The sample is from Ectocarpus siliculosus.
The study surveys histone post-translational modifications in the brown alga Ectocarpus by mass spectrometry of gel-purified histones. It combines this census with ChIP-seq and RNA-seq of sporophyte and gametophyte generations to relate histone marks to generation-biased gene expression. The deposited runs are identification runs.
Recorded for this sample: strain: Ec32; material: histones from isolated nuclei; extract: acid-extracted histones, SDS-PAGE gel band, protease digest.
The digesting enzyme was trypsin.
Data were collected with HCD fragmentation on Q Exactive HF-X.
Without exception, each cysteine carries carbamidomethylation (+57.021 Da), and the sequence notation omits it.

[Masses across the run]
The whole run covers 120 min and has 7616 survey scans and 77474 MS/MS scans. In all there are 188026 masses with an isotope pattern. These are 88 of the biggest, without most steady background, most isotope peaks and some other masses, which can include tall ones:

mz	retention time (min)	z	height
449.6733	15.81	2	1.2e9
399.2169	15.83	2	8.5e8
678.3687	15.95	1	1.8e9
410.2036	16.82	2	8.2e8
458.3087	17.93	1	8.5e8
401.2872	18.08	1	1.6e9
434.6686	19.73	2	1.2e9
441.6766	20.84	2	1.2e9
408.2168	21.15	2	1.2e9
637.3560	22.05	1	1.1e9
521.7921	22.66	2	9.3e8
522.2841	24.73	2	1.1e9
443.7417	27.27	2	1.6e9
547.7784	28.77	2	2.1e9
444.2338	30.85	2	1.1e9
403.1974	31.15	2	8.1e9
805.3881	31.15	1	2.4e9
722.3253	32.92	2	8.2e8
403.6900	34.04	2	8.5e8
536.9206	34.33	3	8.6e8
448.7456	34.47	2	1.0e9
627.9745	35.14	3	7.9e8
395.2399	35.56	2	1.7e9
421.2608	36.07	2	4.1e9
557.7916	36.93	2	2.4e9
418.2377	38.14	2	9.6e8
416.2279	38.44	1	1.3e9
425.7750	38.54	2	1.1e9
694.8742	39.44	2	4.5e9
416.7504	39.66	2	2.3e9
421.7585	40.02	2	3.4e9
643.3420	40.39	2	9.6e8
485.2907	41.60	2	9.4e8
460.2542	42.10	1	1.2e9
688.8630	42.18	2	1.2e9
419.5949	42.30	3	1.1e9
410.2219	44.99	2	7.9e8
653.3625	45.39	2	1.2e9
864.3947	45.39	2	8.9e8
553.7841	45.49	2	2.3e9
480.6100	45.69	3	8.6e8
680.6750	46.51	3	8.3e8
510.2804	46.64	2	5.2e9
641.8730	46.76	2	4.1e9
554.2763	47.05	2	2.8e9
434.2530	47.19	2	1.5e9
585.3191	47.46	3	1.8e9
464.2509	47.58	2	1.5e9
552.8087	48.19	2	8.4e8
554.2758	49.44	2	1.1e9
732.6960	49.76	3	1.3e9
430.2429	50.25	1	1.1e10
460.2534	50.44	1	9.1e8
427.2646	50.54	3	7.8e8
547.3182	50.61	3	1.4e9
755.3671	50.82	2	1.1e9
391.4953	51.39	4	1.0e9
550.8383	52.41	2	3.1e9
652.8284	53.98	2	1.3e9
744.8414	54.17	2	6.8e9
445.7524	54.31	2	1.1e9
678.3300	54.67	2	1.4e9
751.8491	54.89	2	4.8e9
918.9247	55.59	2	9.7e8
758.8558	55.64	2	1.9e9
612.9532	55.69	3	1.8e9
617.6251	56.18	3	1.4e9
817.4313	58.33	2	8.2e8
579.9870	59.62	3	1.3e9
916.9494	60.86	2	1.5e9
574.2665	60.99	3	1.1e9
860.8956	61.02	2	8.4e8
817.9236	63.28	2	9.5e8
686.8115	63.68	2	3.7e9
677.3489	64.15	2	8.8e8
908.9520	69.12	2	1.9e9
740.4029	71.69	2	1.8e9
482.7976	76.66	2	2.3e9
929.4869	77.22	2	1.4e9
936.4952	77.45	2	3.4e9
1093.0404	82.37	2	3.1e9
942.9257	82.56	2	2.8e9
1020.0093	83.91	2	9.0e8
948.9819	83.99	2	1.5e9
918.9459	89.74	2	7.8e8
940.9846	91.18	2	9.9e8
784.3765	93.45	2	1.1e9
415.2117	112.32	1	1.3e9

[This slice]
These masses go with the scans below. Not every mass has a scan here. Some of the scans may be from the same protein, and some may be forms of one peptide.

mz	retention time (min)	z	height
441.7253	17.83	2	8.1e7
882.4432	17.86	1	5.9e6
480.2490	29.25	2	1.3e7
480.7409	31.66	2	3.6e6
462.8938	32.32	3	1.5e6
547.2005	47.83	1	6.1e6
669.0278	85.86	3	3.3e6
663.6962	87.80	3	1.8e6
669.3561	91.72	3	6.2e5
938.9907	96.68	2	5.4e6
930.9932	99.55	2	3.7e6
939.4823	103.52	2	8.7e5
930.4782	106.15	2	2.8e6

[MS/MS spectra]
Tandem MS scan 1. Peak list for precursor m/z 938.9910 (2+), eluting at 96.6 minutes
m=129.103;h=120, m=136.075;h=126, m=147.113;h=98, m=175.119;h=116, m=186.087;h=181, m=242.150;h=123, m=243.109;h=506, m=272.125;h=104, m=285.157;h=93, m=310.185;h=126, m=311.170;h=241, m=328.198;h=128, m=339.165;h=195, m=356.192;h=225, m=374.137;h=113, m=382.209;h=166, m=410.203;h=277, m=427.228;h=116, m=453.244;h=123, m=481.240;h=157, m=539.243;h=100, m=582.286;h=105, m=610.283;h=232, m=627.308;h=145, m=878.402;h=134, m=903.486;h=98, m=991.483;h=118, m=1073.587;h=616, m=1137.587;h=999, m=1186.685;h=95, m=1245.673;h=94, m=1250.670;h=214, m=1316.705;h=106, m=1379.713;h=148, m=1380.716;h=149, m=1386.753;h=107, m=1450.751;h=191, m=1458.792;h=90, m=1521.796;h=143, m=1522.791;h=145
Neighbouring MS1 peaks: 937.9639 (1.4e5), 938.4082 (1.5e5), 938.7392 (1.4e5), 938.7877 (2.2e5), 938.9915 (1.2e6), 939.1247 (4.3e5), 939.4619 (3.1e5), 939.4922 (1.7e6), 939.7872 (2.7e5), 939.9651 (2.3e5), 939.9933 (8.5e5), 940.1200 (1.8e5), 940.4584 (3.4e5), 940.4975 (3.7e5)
Peak annotations:
147.11: y1
1137.59: y9
1250.67: y10
1379.71: y11
1450.75: y12
1521.80: y13
186.09: b2
243.11: b3
356.19: b4
427.23: b5
627.31: b7
129.10: y1-H2O
1073.59: y9-CH4SO
1386.75: y12-CH4SO
339.17: b4-NH3
410.20: b5-NH3
481.24: b6-NH3
610.28: b7-NH3
328.20: a4
242.15: int(GLA)
272.13: int(AAE)
285.16: int(NGL)
136.08: imm(Y)
1380.72: y11 M+1
1522.79: y13 M+1
Candidate: ANGLAAEIPEDLYM[+15.9949]LIK - 98%
Source protein: Small ribosomal subunit protein uS15 N-terminal domain-containing protein (Esi_0133_0088, D7FJH0)

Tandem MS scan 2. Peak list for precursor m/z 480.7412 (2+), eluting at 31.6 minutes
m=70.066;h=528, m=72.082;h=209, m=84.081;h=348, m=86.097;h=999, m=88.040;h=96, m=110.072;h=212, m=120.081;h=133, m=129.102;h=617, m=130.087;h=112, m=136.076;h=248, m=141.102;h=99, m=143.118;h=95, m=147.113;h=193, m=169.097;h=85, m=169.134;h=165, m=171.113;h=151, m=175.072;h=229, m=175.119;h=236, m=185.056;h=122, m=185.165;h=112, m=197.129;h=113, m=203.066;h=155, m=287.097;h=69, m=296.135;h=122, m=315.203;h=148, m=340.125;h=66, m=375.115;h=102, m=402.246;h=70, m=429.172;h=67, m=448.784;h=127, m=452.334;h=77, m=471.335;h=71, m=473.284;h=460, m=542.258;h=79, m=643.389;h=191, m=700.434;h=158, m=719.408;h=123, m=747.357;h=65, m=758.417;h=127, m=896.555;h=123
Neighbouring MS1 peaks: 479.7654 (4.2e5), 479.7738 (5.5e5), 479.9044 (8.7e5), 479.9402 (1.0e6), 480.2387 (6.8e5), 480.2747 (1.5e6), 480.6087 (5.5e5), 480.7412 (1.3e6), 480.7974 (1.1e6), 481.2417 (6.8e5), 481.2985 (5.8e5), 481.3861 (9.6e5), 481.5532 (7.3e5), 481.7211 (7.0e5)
Peak annotations:
175.12: y1
402.25: y3
473.28: y4
643.39: y6
758.42: y7
203.07: b2
375.12: b4
185.06: b2-H2O
88.04: a1
175.07: a2
72.08: imm(V)
86.10: imm(L/I)
Candidate: DSN[+0.9840]GIAQVR - 99%
Source protein: Small ribosomal subunit protein uS15 N-terminal domain-containing protein (Esi_0133_0088, D7FJH0)

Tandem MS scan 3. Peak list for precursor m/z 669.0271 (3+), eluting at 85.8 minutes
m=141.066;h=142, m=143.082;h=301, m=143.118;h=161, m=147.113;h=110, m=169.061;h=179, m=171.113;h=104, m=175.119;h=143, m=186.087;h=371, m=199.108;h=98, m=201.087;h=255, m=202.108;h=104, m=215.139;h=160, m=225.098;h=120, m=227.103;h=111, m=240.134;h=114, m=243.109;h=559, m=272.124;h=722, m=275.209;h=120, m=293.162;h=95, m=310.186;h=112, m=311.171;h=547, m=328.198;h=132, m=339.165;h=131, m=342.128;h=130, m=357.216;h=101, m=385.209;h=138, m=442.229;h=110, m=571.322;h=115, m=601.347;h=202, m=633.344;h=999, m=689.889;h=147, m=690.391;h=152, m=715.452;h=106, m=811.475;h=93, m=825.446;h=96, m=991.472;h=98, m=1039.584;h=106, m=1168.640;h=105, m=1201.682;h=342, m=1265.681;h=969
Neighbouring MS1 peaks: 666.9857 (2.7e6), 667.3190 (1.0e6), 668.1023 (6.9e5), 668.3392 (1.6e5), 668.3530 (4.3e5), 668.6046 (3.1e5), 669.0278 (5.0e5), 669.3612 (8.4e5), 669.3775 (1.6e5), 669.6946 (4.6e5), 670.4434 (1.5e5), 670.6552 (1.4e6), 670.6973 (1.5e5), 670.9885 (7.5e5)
Against scan 1, this peptide measures about 128.09 Da heavier. Recurring here: scan 1's b2, b3 and y1. Moved by the same mass: scan 1's y9 to 1265.68 (y10 here).
Peak annotations:
147.11: y1
275.21: y2
811.48: y6
1039.58: y8
1168.64: y9
1265.68: y10
633.34: y10++
689.89: y11++
825.45: y14++
186.09: b2
243.11: b3
1201.68: y10-CH4SO
601.35: y10-CH4SO++
169.06: b2-NH3
225.10: b3-H2O
339.17: b4-NH3
143.08: int(AA)
143.12: int(GL-CO)
171.11: int(GL)
199.11: int(PE-CO)
201.09: int(AE)
227.10: int(PE)
272.12: int(AAE)
342.13: int(PED)
385.21: int(LAAE)
690.39: y11++ M+1
Candidate: ANGLAAEIPEDLYM[+15.9949]LIKK - 99%
Source protein: Small ribosomal subunit protein uS15 N-terminal domain-containing protein (Esi_0133_0088, D7FJH0)

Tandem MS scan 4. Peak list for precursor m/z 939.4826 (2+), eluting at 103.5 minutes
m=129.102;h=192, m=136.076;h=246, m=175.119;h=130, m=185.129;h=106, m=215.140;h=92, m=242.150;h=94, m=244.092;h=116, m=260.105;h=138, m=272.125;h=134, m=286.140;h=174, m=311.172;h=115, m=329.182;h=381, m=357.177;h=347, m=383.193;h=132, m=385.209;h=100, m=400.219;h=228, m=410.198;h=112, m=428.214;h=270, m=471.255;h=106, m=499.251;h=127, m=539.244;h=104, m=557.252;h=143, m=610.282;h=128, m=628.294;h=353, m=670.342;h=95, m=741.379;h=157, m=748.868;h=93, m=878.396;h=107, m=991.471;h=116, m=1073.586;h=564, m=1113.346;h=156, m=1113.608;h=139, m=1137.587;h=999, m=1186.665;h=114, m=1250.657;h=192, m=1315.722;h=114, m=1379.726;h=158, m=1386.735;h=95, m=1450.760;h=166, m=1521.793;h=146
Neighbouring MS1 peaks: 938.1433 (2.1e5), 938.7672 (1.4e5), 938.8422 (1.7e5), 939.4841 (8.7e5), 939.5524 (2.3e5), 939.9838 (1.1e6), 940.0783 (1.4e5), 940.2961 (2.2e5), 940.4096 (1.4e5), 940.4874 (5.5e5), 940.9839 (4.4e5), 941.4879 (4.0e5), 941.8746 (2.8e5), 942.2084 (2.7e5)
Compared with scan 1, the neutral mass is about 0.98 Da heavier. The peaks in common include that scan's y9, y10, y11, y12 and y13. Moved by the same mass: scan 1's b3 to 244.09, b4 to 357.18, b5 to 428.21, b7 to 628.29.
Peak annotations:
1137.59: y9
1250.66: y10
1379.73: y11
1450.76: y12
1521.79: y13
244.09: b3
357.18: b4
428.21: b5
499.25: b6
628.29: b7
741.38: b8
129.10: y1-H2O
1073.59: y9-CH4SO
1315.72: y11-CH4SO
410.20: b5-H2O
610.28: b7-H2O
329.18: a4
400.22: a5
471.26: a6
185.13: int(LA)
242.15: int(GLA)
272.13: int(AAE)
286.14: int(N[+0.9840]GL)
385.21: int(LAAE)
136.08: imm(Y)
Candidate: AN[+0.9840]GLAAEIPEDLYM[+15.9949]LIK - 85%
Source protein: Small ribosomal subunit protein uS15 N-terminal domain-containing protein (Esi_0133_0088, D7FJH0)

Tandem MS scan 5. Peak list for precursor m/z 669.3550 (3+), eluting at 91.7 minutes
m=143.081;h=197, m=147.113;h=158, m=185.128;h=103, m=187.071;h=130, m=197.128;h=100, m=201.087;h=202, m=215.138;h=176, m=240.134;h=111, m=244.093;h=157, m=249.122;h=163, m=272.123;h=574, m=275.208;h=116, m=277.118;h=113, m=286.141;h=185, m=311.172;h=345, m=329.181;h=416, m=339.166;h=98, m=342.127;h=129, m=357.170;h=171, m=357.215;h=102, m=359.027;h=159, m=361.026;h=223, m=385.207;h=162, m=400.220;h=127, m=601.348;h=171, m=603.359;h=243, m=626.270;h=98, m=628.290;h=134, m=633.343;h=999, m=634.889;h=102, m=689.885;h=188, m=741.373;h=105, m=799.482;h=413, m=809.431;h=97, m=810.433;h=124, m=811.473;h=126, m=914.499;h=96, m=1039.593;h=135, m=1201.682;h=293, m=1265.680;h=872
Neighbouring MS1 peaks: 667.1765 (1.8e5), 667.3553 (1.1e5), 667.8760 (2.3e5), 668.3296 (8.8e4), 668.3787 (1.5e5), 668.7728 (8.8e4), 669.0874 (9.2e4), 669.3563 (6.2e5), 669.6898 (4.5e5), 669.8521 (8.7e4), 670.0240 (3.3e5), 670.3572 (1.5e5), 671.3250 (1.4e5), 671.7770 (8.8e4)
Against scan 3, this peptide measures about 0.98 Da heavier. Recurring here: scan 3's y1, y2, y6, y8, y10, y10++ and y11++. Moved by the same mass: that scan's b2 to 187.07, b3 to 244.09.
Peak annotations:
147.11: y1
275.21: y2
811.47: y6
1039.59: y8
1265.68: y10
633.34: y10++
689.89: y11++
187.07: b2
244.09: b3
628.29: b7
741.37: b8
1201.68: y10-CH4SO
601.35: y10-CH4SO++
339.17: b4-H2O
272.12: int(AAE)
286.14: int(N[+0.9840]GL)
342.13: int(PED)
385.21: int(LAAE)
Candidate: AN[+0.9840]GLAAEIPEDLYM[+15.9949]LIKK - 98%
Source protein: Small ribosomal subunit protein uS15 N-terminal domain-containing protein (Esi_0133_0088, D7FJH0)

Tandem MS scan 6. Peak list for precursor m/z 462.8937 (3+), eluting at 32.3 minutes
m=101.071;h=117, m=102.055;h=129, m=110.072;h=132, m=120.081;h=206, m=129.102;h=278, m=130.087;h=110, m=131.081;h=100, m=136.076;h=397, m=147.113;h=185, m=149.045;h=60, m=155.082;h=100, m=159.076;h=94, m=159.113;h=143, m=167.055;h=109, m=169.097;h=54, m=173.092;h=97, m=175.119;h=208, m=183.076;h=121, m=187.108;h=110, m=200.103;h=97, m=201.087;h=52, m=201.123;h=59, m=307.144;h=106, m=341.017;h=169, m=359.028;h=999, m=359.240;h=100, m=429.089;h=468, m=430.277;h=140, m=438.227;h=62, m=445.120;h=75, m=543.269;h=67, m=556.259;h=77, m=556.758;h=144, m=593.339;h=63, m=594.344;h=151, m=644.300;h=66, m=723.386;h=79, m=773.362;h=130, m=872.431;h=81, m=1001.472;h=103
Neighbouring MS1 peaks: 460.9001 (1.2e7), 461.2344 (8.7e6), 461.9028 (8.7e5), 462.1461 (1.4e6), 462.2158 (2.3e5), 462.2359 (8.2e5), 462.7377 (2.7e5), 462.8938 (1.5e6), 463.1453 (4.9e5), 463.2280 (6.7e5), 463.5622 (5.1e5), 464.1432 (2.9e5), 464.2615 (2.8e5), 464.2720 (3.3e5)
Peak annotations:
147.11: y1
307.14: y2
543.27: y4
773.36: y6
872.43: y7
1001.47: y8
644.30: y11++
187.11: b2
129.10: y1-H2O
130.09: y1-NH3
556.26: y9-H2O++
556.76: y9-NH3++
169.10: b2-H2O
159.11: a2
101.07: imm(Q)
102.06: imm(E)
110.07: imm(H)
Candidate: VSAQEVTEHVCK - 99%
Source protein: a variant or close relative of Small ribosomal subunit protein uS15 N-terminal domain-containing protein (Esi_0133_0088, D7FJH0)

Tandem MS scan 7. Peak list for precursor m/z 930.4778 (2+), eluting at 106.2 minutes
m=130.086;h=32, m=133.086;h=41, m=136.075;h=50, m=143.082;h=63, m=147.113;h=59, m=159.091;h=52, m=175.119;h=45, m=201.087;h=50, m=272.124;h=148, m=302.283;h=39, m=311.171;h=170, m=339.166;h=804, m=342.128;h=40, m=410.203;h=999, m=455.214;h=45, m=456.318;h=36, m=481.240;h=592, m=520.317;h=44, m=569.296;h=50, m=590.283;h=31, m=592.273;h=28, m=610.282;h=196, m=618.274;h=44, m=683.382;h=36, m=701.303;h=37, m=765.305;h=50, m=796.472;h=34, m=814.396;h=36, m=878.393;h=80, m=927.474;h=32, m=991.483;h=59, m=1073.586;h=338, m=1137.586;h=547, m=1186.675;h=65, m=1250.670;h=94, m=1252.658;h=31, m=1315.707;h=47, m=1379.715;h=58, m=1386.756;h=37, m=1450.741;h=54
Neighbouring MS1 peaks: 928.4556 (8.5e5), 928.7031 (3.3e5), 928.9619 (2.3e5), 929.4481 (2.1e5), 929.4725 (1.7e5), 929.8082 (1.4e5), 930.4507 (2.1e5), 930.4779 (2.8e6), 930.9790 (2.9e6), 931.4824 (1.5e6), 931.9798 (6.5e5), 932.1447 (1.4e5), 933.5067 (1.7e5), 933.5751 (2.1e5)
Compared with scan 1, the neutral mass is about 17.03 Da lighter. Recurring here: that scan's y1, y9, y10, y11 and y12. Moved by the same mass: scan 1's b4 to 339.17, b5 to 410.20, b7 to 610.28.
Peak annotations:
147.11: y1
520.32: y4
683.38: y5
1137.59: y9
569.30: y9++
1250.67: y10
1379.72: y11
1450.74: y12
339.17: b4
410.20: b5
481.24: b6
610.28: b7
130.09: y1-NH3
456.32: y4-CH4SO
1073.59: y9-CH4SO
1186.68: y10-CH4SO
1315.71: y11-CH4SO
1386.76: y12-CH4SO
592.27: b7-H2O
311.17: a4
143.08: int(AA)
201.09: int(AE)
272.12: int(AAE)
342.13: int(PED)
455.21: int(IPED)
618.27: int(PEDLY)
136.08: imm(Y)
Candidate: AN[-17.0265]GLAAEIPEDLYM[+15.9949]LIK - 70%
Source protein: Small ribosomal subunit protein uS15 N-terminal domain-containing protein (Esi_0133_0088, D7FJH0), if the peptide is right

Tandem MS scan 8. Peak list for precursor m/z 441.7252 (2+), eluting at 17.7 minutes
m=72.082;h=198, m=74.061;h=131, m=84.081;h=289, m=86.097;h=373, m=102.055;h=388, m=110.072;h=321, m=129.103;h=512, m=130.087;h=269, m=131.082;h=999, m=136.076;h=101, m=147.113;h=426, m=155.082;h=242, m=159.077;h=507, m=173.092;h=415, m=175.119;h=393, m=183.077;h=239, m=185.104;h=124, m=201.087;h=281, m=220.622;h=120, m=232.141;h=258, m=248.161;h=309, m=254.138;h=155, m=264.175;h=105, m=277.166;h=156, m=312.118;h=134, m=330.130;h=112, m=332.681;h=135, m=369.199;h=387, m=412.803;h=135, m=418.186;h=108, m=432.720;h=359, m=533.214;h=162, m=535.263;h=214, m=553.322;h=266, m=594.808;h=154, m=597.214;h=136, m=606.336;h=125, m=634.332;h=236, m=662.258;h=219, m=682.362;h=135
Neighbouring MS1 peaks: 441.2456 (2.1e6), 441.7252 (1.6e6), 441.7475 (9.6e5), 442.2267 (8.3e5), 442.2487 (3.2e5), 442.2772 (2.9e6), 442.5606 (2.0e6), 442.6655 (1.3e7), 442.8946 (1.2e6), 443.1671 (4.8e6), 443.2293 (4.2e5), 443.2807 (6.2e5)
Peak annotations:
175.12: y1
232.14: y2
369.20: y3
220.62: y4++
553.32: y5
277.17: y5++
682.36: y6
201.09: b2
330.13: b3
332.68: y6-H2O++
183.08: b2-H2O
312.12: b3-H2O
102.06: a1
173.09: a2
432.72: p-H2O++
86.10: imm(L/I)
110.07: imm(H)
Candidate: EAELAHGR - 99%
Source protein: Light harvesting complex protein (LHCP31, D7FUR2)

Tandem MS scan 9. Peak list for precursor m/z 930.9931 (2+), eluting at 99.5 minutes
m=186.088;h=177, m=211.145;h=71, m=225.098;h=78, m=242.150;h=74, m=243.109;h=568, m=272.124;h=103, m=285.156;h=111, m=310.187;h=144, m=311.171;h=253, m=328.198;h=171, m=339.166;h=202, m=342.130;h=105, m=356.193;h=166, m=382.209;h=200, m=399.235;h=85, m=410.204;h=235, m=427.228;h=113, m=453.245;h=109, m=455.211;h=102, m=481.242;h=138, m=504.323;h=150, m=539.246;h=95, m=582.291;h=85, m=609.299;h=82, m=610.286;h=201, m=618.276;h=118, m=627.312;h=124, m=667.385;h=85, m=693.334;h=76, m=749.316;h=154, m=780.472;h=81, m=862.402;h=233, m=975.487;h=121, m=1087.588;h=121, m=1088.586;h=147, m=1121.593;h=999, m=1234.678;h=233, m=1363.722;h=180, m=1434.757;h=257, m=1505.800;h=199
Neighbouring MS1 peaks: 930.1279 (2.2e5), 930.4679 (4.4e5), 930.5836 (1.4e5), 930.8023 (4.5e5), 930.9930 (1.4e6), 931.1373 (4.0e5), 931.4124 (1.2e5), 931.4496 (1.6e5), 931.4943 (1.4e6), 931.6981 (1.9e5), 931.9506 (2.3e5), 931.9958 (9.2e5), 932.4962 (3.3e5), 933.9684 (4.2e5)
Against scan 1, this peptide measures about 16.00 Da lighter. Shared peaks include scan 1's b2, b3, b4, b5 and b7. Shifted by that mass: scan 1's y9 to 1121.59, y10 to 1234.68, y11 to 1363.72, y12 to 1434.76, y13 to 1505.80.
Peak annotations:
504.32: y4
667.39: y5
780.47: y6
1121.59: y9
1234.68: y10
1363.72: y11
1434.76: y12
1505.80: y13
186.09: b2
243.11: b3
356.19: b4
427.23: b5
627.31: b7
225.10: b3-H2O
339.17: b4-NH3
410.20: b5-NH3
481.24: b6-NH3
609.30: b7-H2O
610.29: b7-NH3
328.20: a4
399.24: a5
211.15: int(IP)
242.15: int(GLA)
272.12: int(AAE)
285.16: int(NGL)
342.13: int(PED)
618.28: int(PEDLY)
749.32: int(PEDLYM)
Candidate: ANGLAAEIPEDLYMLIK - 95%
Source protein: Small ribosomal subunit protein uS15 N-terminal domain-containing protein (Esi_0133_0088, D7FJH0)

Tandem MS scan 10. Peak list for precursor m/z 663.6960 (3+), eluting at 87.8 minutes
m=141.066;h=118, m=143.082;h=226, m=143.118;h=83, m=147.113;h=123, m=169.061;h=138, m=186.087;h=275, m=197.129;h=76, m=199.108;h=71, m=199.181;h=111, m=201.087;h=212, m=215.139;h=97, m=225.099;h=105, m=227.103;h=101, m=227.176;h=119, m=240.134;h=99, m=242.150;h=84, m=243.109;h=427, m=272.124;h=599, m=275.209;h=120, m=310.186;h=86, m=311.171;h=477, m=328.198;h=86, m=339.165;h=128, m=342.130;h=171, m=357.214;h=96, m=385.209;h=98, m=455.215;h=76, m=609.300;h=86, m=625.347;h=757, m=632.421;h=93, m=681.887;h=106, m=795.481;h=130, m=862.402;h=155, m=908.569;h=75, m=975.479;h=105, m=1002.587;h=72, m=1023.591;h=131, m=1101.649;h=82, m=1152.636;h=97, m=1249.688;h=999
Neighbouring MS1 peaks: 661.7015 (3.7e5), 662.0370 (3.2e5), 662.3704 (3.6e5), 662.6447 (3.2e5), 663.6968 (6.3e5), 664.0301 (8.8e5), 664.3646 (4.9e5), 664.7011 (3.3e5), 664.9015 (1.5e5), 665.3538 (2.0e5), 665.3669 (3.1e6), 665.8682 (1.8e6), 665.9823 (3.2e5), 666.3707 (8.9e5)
Compared with scan 3, this peptide measures about 15.99 Da lighter. Shared peaks include scan 3's b2, b3, y1 and y2. Shifted by that mass, divided by the ion's charge: scan 3's y6 to 795.48, y8 to 1023.59, y9 to 1152.64, y10 to 1249.69, y10++ to 625.35.
Peak annotations:
147.11: y1
275.21: y2
632.42: y5
795.48: y6
908.57: y7
1023.59: y8
1152.64: y9
1249.69: y10
625.35: y10++
681.89: y11++
186.09: b2
243.11: b3
169.06: b2-NH3
225.10: b3-H2O
339.17: b4-NH3
609.30: b7-H2O
143.08: int(AA)
199.11: int(PE-CO)
199.18: int(LI-CO)
201.09: int(AE)
227.10: int(PE)
227.18: int(LI)
242.15: int(GLA)
272.12: int(AAE)
342.13: int(PED)
385.21: int(LAAE)
455.22: int(IPED)
Candidate: ANGLAAEIPEDLYMLIKK - 99%
Source protein: Small ribosomal subunit protein uS15 N-terminal domain-containing protein (Esi_0133_0088, D7FJH0)

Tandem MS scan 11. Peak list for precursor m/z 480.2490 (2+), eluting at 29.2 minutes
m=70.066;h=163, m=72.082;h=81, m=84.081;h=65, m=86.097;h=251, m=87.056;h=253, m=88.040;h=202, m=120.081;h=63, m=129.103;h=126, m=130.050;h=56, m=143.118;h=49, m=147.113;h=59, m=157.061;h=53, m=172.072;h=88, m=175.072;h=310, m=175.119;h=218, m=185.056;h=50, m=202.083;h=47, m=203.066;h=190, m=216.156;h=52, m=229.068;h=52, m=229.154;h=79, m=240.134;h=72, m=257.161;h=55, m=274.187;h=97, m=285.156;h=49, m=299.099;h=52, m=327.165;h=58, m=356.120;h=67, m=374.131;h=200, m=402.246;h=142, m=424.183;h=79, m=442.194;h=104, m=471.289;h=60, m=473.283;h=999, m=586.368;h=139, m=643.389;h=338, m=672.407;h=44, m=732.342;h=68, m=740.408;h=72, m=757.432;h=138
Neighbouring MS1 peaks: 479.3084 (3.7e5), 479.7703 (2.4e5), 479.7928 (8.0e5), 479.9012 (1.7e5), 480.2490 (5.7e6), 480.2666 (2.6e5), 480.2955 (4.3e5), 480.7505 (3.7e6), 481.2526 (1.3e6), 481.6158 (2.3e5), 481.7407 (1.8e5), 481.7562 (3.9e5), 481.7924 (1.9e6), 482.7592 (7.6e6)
Relative to scan 2, this peptide measures about 0.98 Da lighter. The peaks in common include that scan's b2, y1, y3, y4 and y6. Shifted by that mass: scan 2's b4 to 374.13, y7 to 757.43.
Peak annotations:
175.12: y1
274.19: y2
402.25: y3
473.28: y4
586.37: y5
643.39: y6
757.43: y7
203.07: b2
374.13: b4
257.16: y2-NH3
740.41: y7-NH3
185.06: b2-H2O
299.10: b3-H2O
356.12: b4-H2O
88.04: a1
175.07: a2
172.07: int(NG)
202.08: int(SN)
285.16: int(NGI)
72.08: imm(V)
86.10: imm(L/I)
87.06: imm(N)
Candidate: DSNGIAQVR - 99%
Source protein: Small ribosomal subunit protein uS15 N-terminal domain-containing protein (Esi_0133_0088, D7FJH0)

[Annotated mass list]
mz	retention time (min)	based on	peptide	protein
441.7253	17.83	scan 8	EAELAHGR	LHCP31
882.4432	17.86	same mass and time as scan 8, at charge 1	EAELAHGR	LHCP31
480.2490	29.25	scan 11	DSNGIAQVR	Small ribosomal subunit protein uS15 N-terminal domain-containing protein (D7FJH0)
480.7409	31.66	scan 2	DSN[+0.9840]GIAQVR	Small ribosomal subunit protein uS15 N-terminal domain-containing protein (D7FJH0)
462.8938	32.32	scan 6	VSAQEVTEHVCK	a variant or close relative of Small ribosomal subunit protein uS15 N-terminal domain-containing protein (D7FJH0)
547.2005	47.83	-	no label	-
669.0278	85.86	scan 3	ANGLAAEIPEDLYM[+15.9949]LIKK	Small ribosomal subunit protein uS15 N-terminal domain-containing protein (D7FJH0)
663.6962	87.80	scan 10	ANGLAAEIPEDLYMLIKK	Small ribosomal subunit protein uS15 N-terminal domain-containing protein (D7FJH0)
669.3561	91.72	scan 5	AN[+0.9840]GLAAEIPEDLYM[+15.9949]LIKK	Small ribosomal subunit protein uS15 N-terminal domain-containing protein (D7FJH0)
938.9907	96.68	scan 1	ANGLAAEIPEDLYM[+15.9949]LIK	Small ribosomal subunit protein uS15 N-terminal domain-containing protein (D7FJH0)
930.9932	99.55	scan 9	ANGLAAEIPEDLYMLIK	Small ribosomal subunit protein uS15 N-terminal domain-containing protein (D7FJH0)
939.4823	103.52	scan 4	AN[+0.9840]GLAAEIPEDLYM[+15.9949]LIK	Small ribosomal subunit protein uS15 N-terminal domain-containing protein (D7FJH0)
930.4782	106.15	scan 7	AN[-17.0265]GLAAEIPEDLYM[+15.9949]LIK (uncertain)	Small ribosomal subunit protein uS15 N-terminal domain-containing protein (D7FJH0), if the peptide is right

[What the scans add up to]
- Scans 1, 2, 3, 4, 5, 6, 9, 10 and 11: 4 peptides of Small ribosomal subunit protein uS15 N-terminal domain-containing protein (Esi_0133_0088, D7FJH0) or of its close relatives. Scan 7 may belong here too.